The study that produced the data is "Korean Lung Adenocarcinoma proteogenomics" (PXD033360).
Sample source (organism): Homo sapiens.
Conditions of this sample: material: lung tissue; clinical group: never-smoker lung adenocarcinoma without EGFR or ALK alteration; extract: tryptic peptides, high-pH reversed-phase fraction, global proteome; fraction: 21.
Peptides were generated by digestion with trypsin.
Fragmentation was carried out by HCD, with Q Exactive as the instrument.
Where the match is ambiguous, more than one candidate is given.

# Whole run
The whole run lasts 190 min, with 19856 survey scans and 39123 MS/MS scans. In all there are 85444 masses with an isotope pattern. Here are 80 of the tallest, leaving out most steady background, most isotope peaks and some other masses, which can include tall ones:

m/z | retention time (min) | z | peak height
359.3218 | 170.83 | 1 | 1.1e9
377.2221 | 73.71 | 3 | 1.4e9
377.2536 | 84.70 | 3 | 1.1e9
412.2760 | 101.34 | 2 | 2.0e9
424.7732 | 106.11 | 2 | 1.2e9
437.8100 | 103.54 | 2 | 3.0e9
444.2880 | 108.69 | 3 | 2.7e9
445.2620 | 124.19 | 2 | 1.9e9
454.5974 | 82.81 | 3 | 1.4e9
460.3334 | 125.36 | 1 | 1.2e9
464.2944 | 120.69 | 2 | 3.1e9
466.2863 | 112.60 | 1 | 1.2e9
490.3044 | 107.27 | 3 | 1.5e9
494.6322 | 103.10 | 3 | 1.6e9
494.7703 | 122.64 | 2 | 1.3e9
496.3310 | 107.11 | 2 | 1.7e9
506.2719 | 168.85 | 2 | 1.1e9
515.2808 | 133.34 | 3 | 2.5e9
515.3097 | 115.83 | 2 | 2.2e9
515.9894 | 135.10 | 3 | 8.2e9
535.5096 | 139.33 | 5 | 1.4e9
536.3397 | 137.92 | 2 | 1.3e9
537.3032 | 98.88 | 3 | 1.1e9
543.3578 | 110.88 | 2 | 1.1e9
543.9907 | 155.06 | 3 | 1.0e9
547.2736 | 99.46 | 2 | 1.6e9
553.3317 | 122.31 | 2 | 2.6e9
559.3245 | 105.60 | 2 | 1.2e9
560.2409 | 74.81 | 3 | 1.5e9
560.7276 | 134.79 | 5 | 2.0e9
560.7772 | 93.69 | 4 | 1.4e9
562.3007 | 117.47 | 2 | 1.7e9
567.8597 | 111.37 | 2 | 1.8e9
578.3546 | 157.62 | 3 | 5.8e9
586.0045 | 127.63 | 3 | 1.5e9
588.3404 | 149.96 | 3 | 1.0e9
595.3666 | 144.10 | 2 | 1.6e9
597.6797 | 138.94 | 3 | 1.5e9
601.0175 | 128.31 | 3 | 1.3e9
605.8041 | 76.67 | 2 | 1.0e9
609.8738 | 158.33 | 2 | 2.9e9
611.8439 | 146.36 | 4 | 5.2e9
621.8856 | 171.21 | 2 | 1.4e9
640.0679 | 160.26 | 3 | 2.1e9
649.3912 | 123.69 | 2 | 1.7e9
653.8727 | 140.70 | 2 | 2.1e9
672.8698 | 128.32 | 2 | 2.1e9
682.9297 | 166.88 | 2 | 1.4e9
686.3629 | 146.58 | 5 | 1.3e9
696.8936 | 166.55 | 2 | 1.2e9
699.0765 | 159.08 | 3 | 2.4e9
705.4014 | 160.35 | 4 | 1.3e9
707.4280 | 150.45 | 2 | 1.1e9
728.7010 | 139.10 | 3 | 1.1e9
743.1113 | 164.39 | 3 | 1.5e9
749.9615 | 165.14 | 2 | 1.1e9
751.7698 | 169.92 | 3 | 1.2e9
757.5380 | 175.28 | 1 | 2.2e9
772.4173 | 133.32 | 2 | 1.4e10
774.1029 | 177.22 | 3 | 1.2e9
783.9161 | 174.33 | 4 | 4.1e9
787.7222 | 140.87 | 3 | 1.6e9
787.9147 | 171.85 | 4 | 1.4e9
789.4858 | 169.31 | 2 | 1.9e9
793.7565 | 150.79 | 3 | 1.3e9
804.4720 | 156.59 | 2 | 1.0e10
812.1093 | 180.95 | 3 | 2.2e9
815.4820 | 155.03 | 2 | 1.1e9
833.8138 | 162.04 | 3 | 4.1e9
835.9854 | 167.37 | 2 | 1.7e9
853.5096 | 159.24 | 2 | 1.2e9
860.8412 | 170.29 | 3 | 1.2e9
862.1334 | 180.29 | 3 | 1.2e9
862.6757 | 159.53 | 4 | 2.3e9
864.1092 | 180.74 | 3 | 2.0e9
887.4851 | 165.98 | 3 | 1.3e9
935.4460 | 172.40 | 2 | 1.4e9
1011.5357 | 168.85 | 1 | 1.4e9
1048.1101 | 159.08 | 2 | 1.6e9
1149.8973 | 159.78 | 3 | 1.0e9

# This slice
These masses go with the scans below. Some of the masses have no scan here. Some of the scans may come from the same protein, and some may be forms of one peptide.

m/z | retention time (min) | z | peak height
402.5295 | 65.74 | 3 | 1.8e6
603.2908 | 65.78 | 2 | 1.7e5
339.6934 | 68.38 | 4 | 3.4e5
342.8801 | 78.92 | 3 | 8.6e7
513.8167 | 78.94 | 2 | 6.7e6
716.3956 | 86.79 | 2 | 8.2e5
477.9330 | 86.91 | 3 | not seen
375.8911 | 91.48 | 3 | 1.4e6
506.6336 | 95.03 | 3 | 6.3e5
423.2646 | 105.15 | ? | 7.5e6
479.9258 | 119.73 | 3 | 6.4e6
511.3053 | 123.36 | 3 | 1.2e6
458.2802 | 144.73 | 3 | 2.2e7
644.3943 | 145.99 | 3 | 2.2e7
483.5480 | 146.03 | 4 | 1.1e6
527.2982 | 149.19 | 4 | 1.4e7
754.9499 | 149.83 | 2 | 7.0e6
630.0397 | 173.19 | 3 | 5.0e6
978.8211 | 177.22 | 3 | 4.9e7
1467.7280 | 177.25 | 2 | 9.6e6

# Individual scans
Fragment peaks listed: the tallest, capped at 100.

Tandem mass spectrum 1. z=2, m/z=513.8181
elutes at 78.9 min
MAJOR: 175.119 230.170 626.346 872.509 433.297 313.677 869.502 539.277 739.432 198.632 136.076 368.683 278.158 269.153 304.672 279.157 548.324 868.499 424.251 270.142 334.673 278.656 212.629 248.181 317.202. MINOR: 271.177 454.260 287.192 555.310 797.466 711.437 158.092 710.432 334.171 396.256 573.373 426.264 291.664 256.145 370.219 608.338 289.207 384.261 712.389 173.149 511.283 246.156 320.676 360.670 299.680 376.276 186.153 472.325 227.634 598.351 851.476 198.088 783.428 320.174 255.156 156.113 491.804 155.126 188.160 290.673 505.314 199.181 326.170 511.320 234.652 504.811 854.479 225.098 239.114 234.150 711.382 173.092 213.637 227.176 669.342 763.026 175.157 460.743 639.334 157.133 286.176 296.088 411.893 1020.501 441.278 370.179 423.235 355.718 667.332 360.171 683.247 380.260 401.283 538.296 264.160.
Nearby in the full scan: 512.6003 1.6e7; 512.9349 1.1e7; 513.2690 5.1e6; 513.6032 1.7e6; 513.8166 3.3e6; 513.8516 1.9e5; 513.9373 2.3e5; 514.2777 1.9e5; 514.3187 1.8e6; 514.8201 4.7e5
Likeliest peptide: [TMT6plex]-SHTALLR
Confidence: 99%
Assigned peaks: y1-NH3 at 158.09; y1 at 175.12; cleaved tag at 230.17; y2-NH3 at 271.18; internal TAL at 286.18; y5²⁺ at 287.19; a1 at 289.21; b4-H2O²⁺ at 304.67; b4²⁺ at 313.68; b1 at 317.20; y6²⁺ at 355.72; b5²⁺ at 370.22; y3-NH3 at 384.26; y3 at 401.28; internal HTAL at 423.24; a2 at 426.26; b2 at 454.26; y4 at 472.33; p-H2O²⁺ at 504.81; p-H2O²⁺ iso1 at 505.31; b3 at 555.31; y5 at 573.37; a4 at 598.35; b4-H2O at 608.34; b4 at 626.35; y6 at 710.43; a5 at 711.44; b5 at 739.43

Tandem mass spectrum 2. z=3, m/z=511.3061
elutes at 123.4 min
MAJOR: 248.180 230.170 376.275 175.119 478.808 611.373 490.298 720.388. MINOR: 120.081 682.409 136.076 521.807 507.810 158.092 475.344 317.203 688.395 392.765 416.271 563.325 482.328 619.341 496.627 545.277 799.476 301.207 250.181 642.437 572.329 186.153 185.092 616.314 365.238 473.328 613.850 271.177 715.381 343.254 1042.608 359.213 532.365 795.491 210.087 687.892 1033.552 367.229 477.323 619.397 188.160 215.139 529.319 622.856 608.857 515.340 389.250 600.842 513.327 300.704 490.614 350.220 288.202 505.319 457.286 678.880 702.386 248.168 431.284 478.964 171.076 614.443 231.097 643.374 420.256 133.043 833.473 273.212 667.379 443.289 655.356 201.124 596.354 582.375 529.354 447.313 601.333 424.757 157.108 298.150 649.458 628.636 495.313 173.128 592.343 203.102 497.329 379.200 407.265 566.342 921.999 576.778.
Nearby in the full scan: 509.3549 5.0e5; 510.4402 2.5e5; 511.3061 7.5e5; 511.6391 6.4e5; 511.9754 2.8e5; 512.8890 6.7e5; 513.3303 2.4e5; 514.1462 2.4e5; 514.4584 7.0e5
Likeliest peptide: [TMT6plex]-LREALTETTLR
Confidence: 99%
Assigned peaks: y1-H2O at 157.11; y1-NH3 at 158.09; y1 at 175.12; cleaved tag at 230.17; b2²⁺ at 250.18; y2-NH3 at 271.18; y2 at 288.20; b1 at 343.25; b4²⁺ at 350.22; y3 at 389.25; b6²⁺ at 457.29; b2-NH3 at 482.33; y4 at 490.30; b7²⁺ at 521.81; b8-H2O²⁺ at 563.33; b8²⁺ at 572.33; y5-H2O at 601.33; b3-NH3 at 611.37; b9-H2O²⁺ at 613.85; y5 at 619.34; b9²⁺ at 622.86; b4-NH3 at 682.41; y6 at 720.39; b5-NH3 at 795.49; y7 at 833.47; y9 at 1033.55; b7 at 1042.61

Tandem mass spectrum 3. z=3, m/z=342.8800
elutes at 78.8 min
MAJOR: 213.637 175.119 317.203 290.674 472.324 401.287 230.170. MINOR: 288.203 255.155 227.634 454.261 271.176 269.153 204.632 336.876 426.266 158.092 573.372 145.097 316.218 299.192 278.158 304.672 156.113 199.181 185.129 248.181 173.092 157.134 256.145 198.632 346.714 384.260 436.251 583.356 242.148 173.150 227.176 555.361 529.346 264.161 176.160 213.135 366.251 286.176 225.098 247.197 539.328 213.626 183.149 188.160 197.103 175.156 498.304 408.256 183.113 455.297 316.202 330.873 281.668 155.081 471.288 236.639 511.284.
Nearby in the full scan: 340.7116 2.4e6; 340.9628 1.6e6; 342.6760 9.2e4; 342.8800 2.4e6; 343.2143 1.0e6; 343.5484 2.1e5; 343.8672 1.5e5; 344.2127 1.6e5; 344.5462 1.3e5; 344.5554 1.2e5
Same neutral mass as scan 1, in a different charge state and at about the same time. Shared peaks include that scan's b1, b2, y1, y3, y4 and y5.
Likeliest peptide: [TMT6plex]-SHTALLR
Confidence: 99%
Assigned peaks: internal TA-CO at 145.10; internal TA-H2O at 155.08; internal AL-CO at 157.13; y1-NH3 at 158.09; internal TA at 173.09; y1 at 175.12; internal AL at 185.13; internal LL-CO at 199.18; internal LL at 227.18; b2²⁺ at 227.63; cleaved tag at 230.17; b3-H2O²⁺ at 269.15; y2-NH3 at 271.18; b3²⁺ at 278.16; internal TAL at 286.18; y2 at 288.20; b4-H2O²⁺ at 304.67; b1 at 317.20; p-H2O³⁺ at 336.88; y6-H2O²⁺ at 346.71; y3-NH3 at 384.26; y3 at 401.29; a2 at 426.27; b2-H2O at 436.25; b2 at 454.26; y4-NH3 at 455.30; y4 at 472.32; y5-H2O at 555.36; y5 at 573.37

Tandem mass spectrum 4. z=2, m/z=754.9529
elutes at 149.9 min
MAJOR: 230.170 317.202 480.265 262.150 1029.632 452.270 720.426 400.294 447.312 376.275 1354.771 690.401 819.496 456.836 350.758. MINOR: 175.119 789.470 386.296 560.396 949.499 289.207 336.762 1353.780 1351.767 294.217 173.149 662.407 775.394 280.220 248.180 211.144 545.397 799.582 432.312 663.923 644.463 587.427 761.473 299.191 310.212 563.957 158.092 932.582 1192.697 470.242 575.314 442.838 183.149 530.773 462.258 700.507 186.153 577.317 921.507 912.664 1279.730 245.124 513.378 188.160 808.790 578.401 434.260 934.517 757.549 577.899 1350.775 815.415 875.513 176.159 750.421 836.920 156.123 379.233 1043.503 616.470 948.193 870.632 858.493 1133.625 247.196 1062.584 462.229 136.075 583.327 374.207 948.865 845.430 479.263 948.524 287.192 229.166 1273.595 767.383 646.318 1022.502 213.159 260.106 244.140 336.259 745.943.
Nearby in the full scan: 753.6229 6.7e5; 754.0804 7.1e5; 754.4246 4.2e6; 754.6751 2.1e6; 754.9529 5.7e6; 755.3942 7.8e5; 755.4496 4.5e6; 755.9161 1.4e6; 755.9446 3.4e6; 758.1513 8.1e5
Likeliest peptide: [TMT6plex]-SYPLVC[Carbamidomethyl]IAK[TMT6plex]
Confidence: 90%
Assigned peaks: imm(Y) at 136.08; cleaved tag at 230.17; a1 at 289.21; internal PLV at 310.21; b1 at 317.20; internal YPL at 374.21; y1 at 376.28; y2 at 447.31; a2 at 452.27; b2-H2O at 462.26; internal PLVC[Carbamidomethyl] at 470.24; b2 at 480.27; y3 at 560.40; b3 at 577.32; internal PLVC[Carbamidomethyl]I at 583.33; a4 at 662.41; b4 at 690.40; y4 at 720.43; p-H2O²⁺ at 745.94; a5 at 761.47; b5 at 789.47; y5 at 819.50; a6 at 921.51; y6 at 932.58; b6 at 949.50; y7 at 1029.63; b7 at 1062.58; b8 at 1133.63; y8 at 1192.70

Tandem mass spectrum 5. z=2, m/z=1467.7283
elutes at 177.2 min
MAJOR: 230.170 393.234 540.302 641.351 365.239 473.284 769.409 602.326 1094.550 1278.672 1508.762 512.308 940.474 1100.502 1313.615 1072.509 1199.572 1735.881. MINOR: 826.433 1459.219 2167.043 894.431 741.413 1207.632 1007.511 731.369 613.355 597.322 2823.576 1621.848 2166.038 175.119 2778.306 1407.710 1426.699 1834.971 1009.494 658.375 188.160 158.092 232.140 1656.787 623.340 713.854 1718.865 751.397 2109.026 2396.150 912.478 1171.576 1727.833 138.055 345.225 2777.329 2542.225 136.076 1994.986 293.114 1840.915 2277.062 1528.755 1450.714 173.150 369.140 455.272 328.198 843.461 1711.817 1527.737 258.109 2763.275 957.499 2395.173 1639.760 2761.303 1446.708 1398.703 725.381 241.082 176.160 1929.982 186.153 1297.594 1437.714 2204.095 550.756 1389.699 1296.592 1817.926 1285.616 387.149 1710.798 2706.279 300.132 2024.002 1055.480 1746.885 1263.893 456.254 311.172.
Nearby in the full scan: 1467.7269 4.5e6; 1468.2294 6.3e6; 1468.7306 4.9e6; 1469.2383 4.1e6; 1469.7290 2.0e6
Likeliest peptide: [TMT6plex]-YFTQGNC[Carbamidomethyl]VNLTEALSLYEEQLGR
Confidence: 99%
Assigned peaks: imm(Y) at 136.08; y1-NH3 at 158.09; y1 at 175.12; cleaved tag at 230.17; y2 at 232.14; internal EQ at 258.11; internal YE at 293.11; internal QGN at 300.13; y3-NH3 at 328.20; y3 at 345.23; a1 at 365.24; internal EEQ-H2O at 369.14; internal EEQ at 387.15; b1 at 393.23; y4-H2O at 455.27; y4-NH3 at 456.25; y4 at 473.28; a2 at 512.31; b2 at 540.30; y5 at 602.33; a3 at 613.36; b3-H2O at 623.34; b3 at 641.35; y6 at 731.37; a4 at 741.41; b4-H2O at 751.40; b4 at 769.41; b5 at 826.43; y7 at 894.43; a6 at 912.48; b6 at 940.47; y8 at 1007.51; a7 at 1072.51; y9 at 1094.55; b7 at 1100.50; a8 at 1171.58; b8 at 1199.57; y10 at 1207.63; y11 at 1278.67; a9 at 1285.62; b9-NH3 at 1296.59; b9-NH3 iso1 at 1297.59; b9 at 1313.62; y12-H2O at 1389.70; a10 at 1398.70; y12 at 1407.71; b10 at 1426.70; p-NH3²⁺ at 1459.22; y13 at 1508.76; b11 at 1527.74; y14 at 1621.85; b12-NH3 at 1639.76; b12 at 1656.79; b13-NH3 at 1710.80; y15-NH3 at 1718.87; b13 at 1727.83; y15 at 1735.88; y16-NH3 at 1817.93; y16 at 1834.97; b14 at 1840.92; y17 at 1994.99; b16-NH3 at 2024.00; y18 at 2109.03; y19 at 2166.04; y19 iso1 at 2167.04; b17 at 2204.10; y21 at 2395.17; y22 at 2542.23

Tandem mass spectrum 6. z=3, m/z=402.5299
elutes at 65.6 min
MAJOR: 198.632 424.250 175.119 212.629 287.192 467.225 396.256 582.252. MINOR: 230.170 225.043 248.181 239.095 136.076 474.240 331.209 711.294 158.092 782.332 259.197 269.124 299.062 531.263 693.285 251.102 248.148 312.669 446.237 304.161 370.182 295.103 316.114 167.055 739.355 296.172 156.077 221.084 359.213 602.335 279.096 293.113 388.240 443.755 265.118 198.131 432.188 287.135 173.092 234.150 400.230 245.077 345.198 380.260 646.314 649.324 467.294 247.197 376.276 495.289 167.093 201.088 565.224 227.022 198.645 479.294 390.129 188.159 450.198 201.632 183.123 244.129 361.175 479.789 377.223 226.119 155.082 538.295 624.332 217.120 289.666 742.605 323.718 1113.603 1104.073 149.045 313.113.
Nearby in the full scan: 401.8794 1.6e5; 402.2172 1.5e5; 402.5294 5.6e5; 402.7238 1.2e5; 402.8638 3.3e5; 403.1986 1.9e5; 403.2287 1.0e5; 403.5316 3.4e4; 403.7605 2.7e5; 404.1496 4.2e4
Likeliest peptide: [TMT6plex]-GHAEDYER
Confidence: 99%
Assigned peaks: imm(Y) at 136.08; y1-NH3 at 158.09; internal AE-CO at 173.09; y1 at 175.12; internal AE at 201.09; b2²⁺ at 212.63; cleaved tag at 230.17; internal ED at 245.08; b3²⁺ at 248.15; internal DY-CO at 251.10; a1 at 259.20; internal YE-CO at 265.12; internal DY at 279.10; y2-NH3 at 287.14; b1 at 287.19; internal YE at 293.11; y2 at 304.16; b4²⁺ at 312.67; internal AED at 316.11; b5-H2O²⁺ at 361.18; b5²⁺ at 370.18; a2 at 396.26; b2 at 424.25; y3-NH3 at 450.20; y3 at 467.23; a3 at 467.29; b3 at 495.29; y4-NH3 at 565.22; y4 at 582.25; b4 at 624.33; y5-H2O at 693.29; y5 at 711.29; b5 at 739.36; y6 at 782.33

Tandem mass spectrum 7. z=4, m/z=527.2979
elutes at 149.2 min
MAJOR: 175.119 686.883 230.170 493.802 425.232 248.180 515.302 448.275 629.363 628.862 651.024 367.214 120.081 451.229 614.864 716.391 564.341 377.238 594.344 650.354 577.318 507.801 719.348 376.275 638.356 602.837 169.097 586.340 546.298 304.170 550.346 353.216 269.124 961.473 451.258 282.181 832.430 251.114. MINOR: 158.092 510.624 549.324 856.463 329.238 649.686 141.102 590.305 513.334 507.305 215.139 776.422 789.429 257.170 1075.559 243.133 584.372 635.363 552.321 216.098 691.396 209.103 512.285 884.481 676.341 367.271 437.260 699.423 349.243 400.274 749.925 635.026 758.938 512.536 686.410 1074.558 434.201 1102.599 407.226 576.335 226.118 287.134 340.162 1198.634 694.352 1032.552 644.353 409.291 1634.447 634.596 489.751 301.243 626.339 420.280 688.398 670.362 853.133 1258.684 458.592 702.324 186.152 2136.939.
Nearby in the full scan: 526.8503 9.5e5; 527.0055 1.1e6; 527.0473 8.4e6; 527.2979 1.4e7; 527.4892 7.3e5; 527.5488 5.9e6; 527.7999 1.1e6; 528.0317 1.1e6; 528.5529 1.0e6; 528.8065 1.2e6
Likeliest peptide: [TMT6plex]-FAERPALLELERFER isolated at M+1
Confidence: 99%
Assigned peaks: imm(F) at 120.08; internal PA-CO at 141.10; y1-NH3 at 158.09; internal PA at 169.10; y1 at 175.12; internal LE-CO at 215.14; y3²⁺ at 226.12; cleaved tag at 230.17; internal LE at 243.13; internal PAL at 282.18; y2-NH3 at 287.13; y4²⁺ at 304.17; a1 at 349.24; b4²⁺ at 367.21; b1 at 377.24; b5-NH3²⁺ at 407.23; a2 at 420.28; y6²⁺ at 425.23; y3-NH3 at 434.20; b2 at 448.28; y3 at 451.23; b6²⁺ at 451.26; y7²⁺ at 489.75; b7²⁺ at 507.80; y8²⁺ at 546.30; a3 at 549.32; b12³⁺ at 552.32; b8²⁺ at 564.34; b3 at 577.32; y4-NH3 at 590.31; y9²⁺ at 602.84; b9²⁺ at 628.86; b9²⁺ iso1 at 629.36; y10²⁺ at 638.36; b14³⁺ at 644.35; y11²⁺ at 686.88; b4-NH3 at 716.39; y5-NH3 at 719.35; b11²⁺ at 749.93; y6-NH3 at 832.43; y14-NH3²⁺ at 856.46; b6-NH3 at 884.48; y7-NH3 at 961.47; y8-NH3 at 1074.56; y8-NH3 iso1 at 1075.56; y10-NH3 at 1258.68

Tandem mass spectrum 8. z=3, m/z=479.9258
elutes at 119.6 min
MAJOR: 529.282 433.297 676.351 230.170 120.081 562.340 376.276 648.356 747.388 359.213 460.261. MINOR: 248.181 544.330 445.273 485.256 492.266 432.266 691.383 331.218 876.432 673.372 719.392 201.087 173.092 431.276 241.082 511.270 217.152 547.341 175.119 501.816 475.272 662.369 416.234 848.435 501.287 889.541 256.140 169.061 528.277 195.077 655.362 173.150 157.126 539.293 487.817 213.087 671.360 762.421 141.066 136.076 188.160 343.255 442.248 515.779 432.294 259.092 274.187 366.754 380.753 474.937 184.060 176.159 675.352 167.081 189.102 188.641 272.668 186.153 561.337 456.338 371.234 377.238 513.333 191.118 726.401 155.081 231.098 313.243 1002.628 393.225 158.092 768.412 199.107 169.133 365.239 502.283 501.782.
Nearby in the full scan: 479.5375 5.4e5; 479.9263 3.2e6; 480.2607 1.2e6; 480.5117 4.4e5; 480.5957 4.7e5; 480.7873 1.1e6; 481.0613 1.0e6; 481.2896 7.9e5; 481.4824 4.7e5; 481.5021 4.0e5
Likeliest peptide: unknown

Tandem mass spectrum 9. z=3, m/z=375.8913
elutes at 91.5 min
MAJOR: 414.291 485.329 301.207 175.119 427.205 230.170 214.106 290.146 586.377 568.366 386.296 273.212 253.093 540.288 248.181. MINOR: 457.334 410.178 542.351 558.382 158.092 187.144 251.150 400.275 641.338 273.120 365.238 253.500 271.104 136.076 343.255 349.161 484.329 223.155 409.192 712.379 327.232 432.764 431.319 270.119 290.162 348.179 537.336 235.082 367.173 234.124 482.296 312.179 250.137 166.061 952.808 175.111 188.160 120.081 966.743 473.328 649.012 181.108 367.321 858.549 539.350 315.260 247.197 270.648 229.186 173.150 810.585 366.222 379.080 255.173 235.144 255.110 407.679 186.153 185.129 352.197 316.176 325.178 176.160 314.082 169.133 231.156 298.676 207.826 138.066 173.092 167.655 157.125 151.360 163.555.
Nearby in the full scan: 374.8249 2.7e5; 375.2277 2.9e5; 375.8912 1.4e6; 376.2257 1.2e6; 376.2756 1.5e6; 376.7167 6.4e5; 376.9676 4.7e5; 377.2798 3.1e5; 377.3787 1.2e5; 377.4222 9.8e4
Likeliest peptide: [TMT6plex]-ALATLHDR
Confidence: 99%
Assigned peaks: y1-NH3 at 158.09; internal AT at 173.09; y1 at 175.12; internal LA at 185.13; y3²⁺ at 214.11; internal LH-CO at 223.16; cleaved tag at 230.17; internal LH at 251.15; internal HD at 253.09; y4²⁺ at 270.65; y2-NH3 at 273.12; a1 at 273.21; y2 at 290.15; b1 at 301.21; y6-NH3²⁺ at 348.18; internal TLH at 352.20; a2 at 386.30; y3-H2O at 409.19; y3-NH3 at 410.18; b2 at 414.29; y3 at 427.21; a3 at 457.33; b3 at 485.33; y4 at 540.29; a4 at 558.38; b4-H2O at 568.37; b4 at 586.38; y5 at 641.34; y6 at 712.38

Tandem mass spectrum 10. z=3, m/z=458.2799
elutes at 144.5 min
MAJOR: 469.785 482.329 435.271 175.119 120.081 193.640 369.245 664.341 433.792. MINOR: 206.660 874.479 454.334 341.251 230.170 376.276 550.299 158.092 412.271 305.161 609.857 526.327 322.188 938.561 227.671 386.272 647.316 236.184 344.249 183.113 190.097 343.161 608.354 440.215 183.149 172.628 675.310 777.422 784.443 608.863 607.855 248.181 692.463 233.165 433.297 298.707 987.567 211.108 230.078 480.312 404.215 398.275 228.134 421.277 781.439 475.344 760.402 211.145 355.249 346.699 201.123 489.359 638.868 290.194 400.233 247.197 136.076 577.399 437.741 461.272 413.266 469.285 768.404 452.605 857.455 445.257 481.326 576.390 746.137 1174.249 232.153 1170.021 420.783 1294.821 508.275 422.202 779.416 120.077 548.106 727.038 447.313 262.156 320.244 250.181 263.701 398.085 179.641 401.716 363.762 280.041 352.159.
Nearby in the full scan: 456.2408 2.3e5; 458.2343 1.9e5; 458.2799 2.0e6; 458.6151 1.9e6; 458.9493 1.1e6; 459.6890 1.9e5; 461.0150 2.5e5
Likeliest peptide: [TMT6plex]-RIPLNDLFR
Confidence: 99%
Assigned peaks: imm(F) at 120.08; y1-NH3 at 158.09; y1 at 175.12; internal IP-CO at 183.15; b1²⁺ at 193.64; internal IP at 211.15; internal LN at 228.13; internal ND at 230.08; cleaved tag at 230.17; b2²⁺ at 250.18; b3-NH3²⁺ at 290.19; b3²⁺ at 298.71; y2-NH3 at 305.16; y2 at 322.19; internal LND at 343.16; b4²⁺ at 355.25; b1 at 386.27; b5²⁺ at 412.27; y3 at 435.27; y7²⁺ at 437.74; internal PLND at 440.22; p-NH3³⁺ at 452.61; b6-NH3²⁺ at 461.27; b6²⁺ at 469.79; b2-NH3 at 482.33; b7²⁺ at 526.33; y4 at 550.30; y5-NH3 at 647.32; y5 at 664.34; b4-NH3 at 692.46; y6-NH3 at 760.40; y6 at 777.42; y7-NH3 at 857.46; y7 at 874.48; b6 at 938.56; y8 at 987.57

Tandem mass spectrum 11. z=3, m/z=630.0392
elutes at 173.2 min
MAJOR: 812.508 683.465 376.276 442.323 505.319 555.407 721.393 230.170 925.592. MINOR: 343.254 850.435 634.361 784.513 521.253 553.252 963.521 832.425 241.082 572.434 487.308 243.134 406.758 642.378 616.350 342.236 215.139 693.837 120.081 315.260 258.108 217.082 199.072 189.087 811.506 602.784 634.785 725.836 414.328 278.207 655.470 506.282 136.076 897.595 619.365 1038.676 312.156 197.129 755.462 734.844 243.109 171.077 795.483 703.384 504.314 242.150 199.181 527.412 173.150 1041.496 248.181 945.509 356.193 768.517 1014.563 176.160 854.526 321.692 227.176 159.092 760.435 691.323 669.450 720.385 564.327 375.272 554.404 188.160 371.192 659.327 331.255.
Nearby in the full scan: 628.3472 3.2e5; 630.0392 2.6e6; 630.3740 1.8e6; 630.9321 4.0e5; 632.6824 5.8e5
Likeliest peptide: [TMT6plex]-LVLQEILESEEK[TMT6plex]
Confidence: 99%
Assigned peaks: internal ES-CO at 189.09; internal ES-H2O at 199.07; internal IL-CO at 199.18; internal EI-CO at 215.14; internal ES at 217.08; internal IL at 227.18; cleaved tag at 230.17; internal LQ at 242.15; internal EI at 243.13; internal QE at 258.11; a1 at 315.26; b1 at 343.25; internal LQE at 371.19; y1 at 376.28; a2 at 414.33; b2 at 442.32; y2-H2O at 487.31; y2 at 505.32; a3 at 527.41; b3 at 555.41; y3-H2O at 616.35; y3 at 634.36; a4 at 655.47; b4 at 683.47; y4-H2O at 703.38; y4 at 721.39; a5 at 784.51; b5-NH3 at 795.48; b5 at 812.51; y5-H2O at 832.43; y5 at 850.44; a6 at 897.60; b6 at 925.59; y6-H2O at 945.51; y6 at 963.52; b7 at 1038.68

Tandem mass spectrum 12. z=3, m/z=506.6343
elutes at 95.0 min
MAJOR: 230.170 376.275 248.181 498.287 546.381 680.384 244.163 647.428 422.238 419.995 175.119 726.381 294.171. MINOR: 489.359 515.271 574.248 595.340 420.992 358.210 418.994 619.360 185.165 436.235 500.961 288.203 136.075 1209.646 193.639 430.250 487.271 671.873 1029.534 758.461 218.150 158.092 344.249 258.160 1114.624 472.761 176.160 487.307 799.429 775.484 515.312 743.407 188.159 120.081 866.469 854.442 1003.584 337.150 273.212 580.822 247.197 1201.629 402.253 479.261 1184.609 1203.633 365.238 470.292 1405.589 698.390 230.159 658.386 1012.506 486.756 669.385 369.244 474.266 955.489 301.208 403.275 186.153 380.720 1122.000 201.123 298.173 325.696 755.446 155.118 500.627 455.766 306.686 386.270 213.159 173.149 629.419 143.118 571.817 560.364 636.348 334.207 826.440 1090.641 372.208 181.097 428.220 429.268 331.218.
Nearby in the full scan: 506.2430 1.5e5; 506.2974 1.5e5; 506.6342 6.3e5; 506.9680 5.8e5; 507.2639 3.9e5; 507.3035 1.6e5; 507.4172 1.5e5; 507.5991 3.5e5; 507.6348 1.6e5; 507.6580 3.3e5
Likeliest peptide: [TMT6plex]-REPMQTGIK[TMT6plex]
Confidence: 99%
Assigned peaks: b1²⁺ at 193.64; cleaved tag at 230.17; b2²⁺ at 258.16; b3-NH3²⁺ at 298.17; b3²⁺ at 306.69; b4²⁺ at 372.21; y1 at 376.28; b1 at 386.27; b5²⁺ at 436.24; b6²⁺ at 486.76; y2 at 489.36; b2-NH3 at 498.29; p-H2O³⁺ at 500.63; p-NH3³⁺ at 500.96; b7²⁺ at 515.27; b2 at 515.31; y3 at 546.38; b8²⁺ at 571.82; b3-NH3 at 595.34; y4-H2O at 629.42; y4 at 647.43; b4-NH3 at 726.38; b4 at 743.41; y5-NH3 at 758.46; y5 at 775.48; b5-NH3 at 854.44; b6-NH3 at 955.49; y7 at 1003.58; b7-NH3 at 1012.51; b7 at 1029.53

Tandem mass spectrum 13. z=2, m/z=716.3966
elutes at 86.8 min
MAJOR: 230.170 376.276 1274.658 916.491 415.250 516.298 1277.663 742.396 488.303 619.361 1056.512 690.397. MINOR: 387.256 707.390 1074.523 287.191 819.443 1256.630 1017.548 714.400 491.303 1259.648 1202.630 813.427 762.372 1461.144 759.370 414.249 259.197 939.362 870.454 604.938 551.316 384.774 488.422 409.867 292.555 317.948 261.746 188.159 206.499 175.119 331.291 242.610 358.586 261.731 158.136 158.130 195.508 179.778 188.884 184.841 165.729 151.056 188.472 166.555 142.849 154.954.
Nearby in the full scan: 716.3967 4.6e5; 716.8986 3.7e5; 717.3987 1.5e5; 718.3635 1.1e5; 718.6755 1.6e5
Likeliest peptide: [TMT6plex]-GQTPEAGADK[TMT6plex]
Confidence: 99%
Assigned peaks: cleaved tag at 230.17; a1 at 259.20; b1 at 287.19; y1 at 376.28; a2 at 387.26; b2 at 415.25; a3 at 488.30; y2 at 491.30; b3 at 516.30; y4 at 619.36; y5 at 690.40; p-H2O²⁺ at 707.39; a5 at 714.40; b5 at 742.40; b6 at 813.43; y6 at 819.44; b7 at 870.45; y7 at 916.49; y8 at 1017.55; b9 at 1056.51

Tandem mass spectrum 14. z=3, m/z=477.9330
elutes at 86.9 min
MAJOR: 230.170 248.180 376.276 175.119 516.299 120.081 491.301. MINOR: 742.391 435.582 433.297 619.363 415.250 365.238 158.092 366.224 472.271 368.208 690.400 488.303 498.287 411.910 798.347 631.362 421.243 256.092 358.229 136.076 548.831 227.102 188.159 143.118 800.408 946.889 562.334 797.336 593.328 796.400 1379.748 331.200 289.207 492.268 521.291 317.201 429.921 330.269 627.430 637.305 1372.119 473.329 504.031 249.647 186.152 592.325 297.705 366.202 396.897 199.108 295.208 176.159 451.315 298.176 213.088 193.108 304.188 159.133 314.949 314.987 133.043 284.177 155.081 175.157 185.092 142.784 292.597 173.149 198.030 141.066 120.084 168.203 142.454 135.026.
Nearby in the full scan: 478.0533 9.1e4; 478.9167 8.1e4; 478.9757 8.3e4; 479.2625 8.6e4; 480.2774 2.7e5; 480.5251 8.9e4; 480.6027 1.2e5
The same neutral mass as scan 13, at another charge and at about the same time. The peaks in common include that scan's b2, b3, b5, y1, y2, y4 and y5.
Likeliest peptide: [TMT6plex]-GQTPEAGADK[TMT6plex]
Confidence: 98%
Assigned peaks: cleaved tag at 230.17; y1 at 376.28; b2 at 415.25; a3 at 488.30; y2 at 491.30; b3-H2O at 498.29; b3 at 516.30; y3 at 562.33; y4 at 619.36; y5 at 690.40; b5 at 742.39; b6-NH3 at 796.40

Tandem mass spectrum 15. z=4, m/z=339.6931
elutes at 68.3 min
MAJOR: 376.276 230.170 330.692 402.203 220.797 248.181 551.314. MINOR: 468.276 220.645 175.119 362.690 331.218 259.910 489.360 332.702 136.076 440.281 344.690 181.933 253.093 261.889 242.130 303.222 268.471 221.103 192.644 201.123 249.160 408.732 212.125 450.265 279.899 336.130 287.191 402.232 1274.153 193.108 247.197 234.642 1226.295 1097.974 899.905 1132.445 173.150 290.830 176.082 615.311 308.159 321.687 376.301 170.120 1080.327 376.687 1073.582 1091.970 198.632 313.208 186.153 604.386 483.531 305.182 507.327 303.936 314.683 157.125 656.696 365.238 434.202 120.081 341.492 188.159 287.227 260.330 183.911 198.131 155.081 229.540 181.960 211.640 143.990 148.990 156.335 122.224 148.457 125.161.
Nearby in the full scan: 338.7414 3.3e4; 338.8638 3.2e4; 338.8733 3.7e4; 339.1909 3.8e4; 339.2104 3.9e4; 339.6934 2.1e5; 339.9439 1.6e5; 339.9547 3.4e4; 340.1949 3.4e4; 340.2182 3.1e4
Likeliest peptide: [TMT6plex]-THM[Oxidation]HDLK[TMT6plex]
Confidence: 99%
Assigned peaks: cleaved tag at 230.17; b2²⁺ at 234.64; a1 at 303.22; b3²⁺ at 308.16; b1 at 331.22; y1 at 376.28; b4²⁺ at 376.69; b5²⁺ at 434.20; a2 at 440.28; b2-H2O at 450.27; b2 at 468.28; y2 at 489.36; b3-CH4SO at 551.31; y3 at 604.39; b3 at 615.31

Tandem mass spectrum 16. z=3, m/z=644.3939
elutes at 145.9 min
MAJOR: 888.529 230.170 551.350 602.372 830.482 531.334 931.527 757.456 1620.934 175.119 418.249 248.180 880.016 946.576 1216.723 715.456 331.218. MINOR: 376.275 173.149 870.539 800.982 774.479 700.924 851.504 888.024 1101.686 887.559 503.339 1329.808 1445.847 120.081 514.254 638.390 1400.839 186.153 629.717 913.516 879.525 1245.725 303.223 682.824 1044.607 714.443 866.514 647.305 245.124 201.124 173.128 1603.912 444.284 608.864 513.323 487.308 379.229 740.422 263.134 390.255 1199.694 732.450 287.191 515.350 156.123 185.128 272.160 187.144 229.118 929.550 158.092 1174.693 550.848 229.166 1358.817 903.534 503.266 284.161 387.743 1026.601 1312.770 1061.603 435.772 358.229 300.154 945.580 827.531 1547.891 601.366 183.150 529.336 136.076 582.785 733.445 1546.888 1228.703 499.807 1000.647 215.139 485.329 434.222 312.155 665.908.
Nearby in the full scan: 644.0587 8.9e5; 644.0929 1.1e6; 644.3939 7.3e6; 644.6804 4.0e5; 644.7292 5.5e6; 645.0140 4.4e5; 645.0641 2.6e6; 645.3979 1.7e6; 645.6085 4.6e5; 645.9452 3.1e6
Likeliest peptide: [TMT6plex]-TSIAIDTIINQK[TMT6plex]R
Confidence: 99%
Assigned peaks: y1-NH3 at 158.09; internal SI-CO at 173.13; y1 at 175.12; internal IA at 185.13; internal TI-CO at 187.14; internal SI at 201.12; internal TI at 215.14; internal ID at 229.12; cleaved tag at 230.17; internal SIA at 272.16; internal AID at 300.15; a1 at 303.22; b1 at 331.22; y4-NH3²⁺ at 379.23; y4²⁺ at 387.74; a2 at 390.26; b2 at 418.25; y5-NH3²⁺ at 435.77; y5²⁺ at 444.28; a3 at 503.34; b3-H2O at 513.32; y2-NH3 at 515.35; b3 at 531.33; y7²⁺ at 551.35; b4 at 602.37; y8²⁺ at 608.86; p-H2O³⁺ at 638.39; y10²⁺ at 700.92; b5 at 715.46; y4 at 774.48; y12²⁺ at 800.98; b6 at 830.48; y5-NH3 at 870.54; y5 at 887.56; a7 at 903.53; b7-H2O at 913.52; b7 at 931.53; y6 at 1000.65; b8-H2O at 1026.60; b8 at 1044.61; y7 at 1101.69; y8-NH3 at 1199.69; y8 at 1216.72; y9-NH3 at 1312.77; y9 at 1329.81; y10 at 1400.84

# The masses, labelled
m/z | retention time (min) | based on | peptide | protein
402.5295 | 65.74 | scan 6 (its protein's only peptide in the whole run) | [TMT6plex]-GHAEDYER | CHDH (rests on one peptide)
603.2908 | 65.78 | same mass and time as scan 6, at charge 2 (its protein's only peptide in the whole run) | [TMT6plex]-GHAEDYER | CHDH (rests on one peptide)
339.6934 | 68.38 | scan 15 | [TMT6plex]-THM[Oxidation]HDLK[TMT6plex] | SEPTIN5
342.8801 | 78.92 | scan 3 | [TMT6plex]-SHTALLR | LAMP2
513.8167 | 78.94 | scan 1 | [TMT6plex]-SHTALLR | LAMP2
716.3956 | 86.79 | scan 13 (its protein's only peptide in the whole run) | [TMT6plex]-GQTPEAGADK[TMT6plex] | SPAG1 (rests on one peptide)
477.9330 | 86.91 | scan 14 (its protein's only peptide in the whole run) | [TMT6plex]-GQTPEAGADK[TMT6plex] | SPAG1 (rests on one peptide)
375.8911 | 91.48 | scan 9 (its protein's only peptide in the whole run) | [TMT6plex]-ALATLHDR | PFAS (rests on one peptide)
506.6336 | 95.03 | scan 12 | [TMT6plex]-REPMQTGIK[TMT6plex] | ATP5F1A
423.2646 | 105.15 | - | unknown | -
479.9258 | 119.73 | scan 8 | unknown | -
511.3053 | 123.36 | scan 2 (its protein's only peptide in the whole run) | [TMT6plex]-LREALTETTLR | PPP1R12C (rests on one peptide)
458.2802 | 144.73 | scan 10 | [TMT6plex]-RIPLNDLFR | LAMP2
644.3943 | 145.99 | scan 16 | [TMT6plex]-TSIAIDTIINQK[TMT6plex]R | ATP5F1A
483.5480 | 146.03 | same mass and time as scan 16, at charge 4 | [TMT6plex]-TSIAIDTIINQK[TMT6plex]R | ATP5F1A
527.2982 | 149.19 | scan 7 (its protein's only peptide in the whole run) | [TMT6plex]-FAERPALLELERFER isolated at M+1 | PPP1R12C (rests on one peptide)
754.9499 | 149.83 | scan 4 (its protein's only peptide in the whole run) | [TMT6plex]-SYPLVC[Carbamidomethyl]IAK[TMT6plex] | CES1 (rests on one peptide)
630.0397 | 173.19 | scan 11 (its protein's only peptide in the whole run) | [TMT6plex]-LVLQEILESEEK[TMT6plex] | PDLIM1 (rests on one peptide)
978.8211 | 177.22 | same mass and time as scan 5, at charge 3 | [TMT6plex]-YFTQGNC[Carbamidomethyl]VNLTEALSLYEEQLGR | SMS
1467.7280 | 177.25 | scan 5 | [TMT6plex]-YFTQGNC[Carbamidomethyl]VNLTEALSLYEEQLGR | SMS

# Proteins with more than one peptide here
- Scans 1, 3 and 10: 2 peptides of Lysosome-associated membrane glycoprotein 2 (LAMP2, P13473). These scans cover residues 144-152 and 267-273 of its 410 residues.
- Scans 2 and 7: 2 peptides of Protein phosphatase 1 regulatory subunit 12C (PPP1R12C, Q9BZL4). These scans cover residues 697-707 and 725-739 of its 782 residues.
- Scans 12 and 16: 2 peptides of ATP synthase F(1) complex subunit alpha, mitochondrial (ATP5F1A, P25705). These scans cover residues 186-194 and 219-231 of its 553 residues.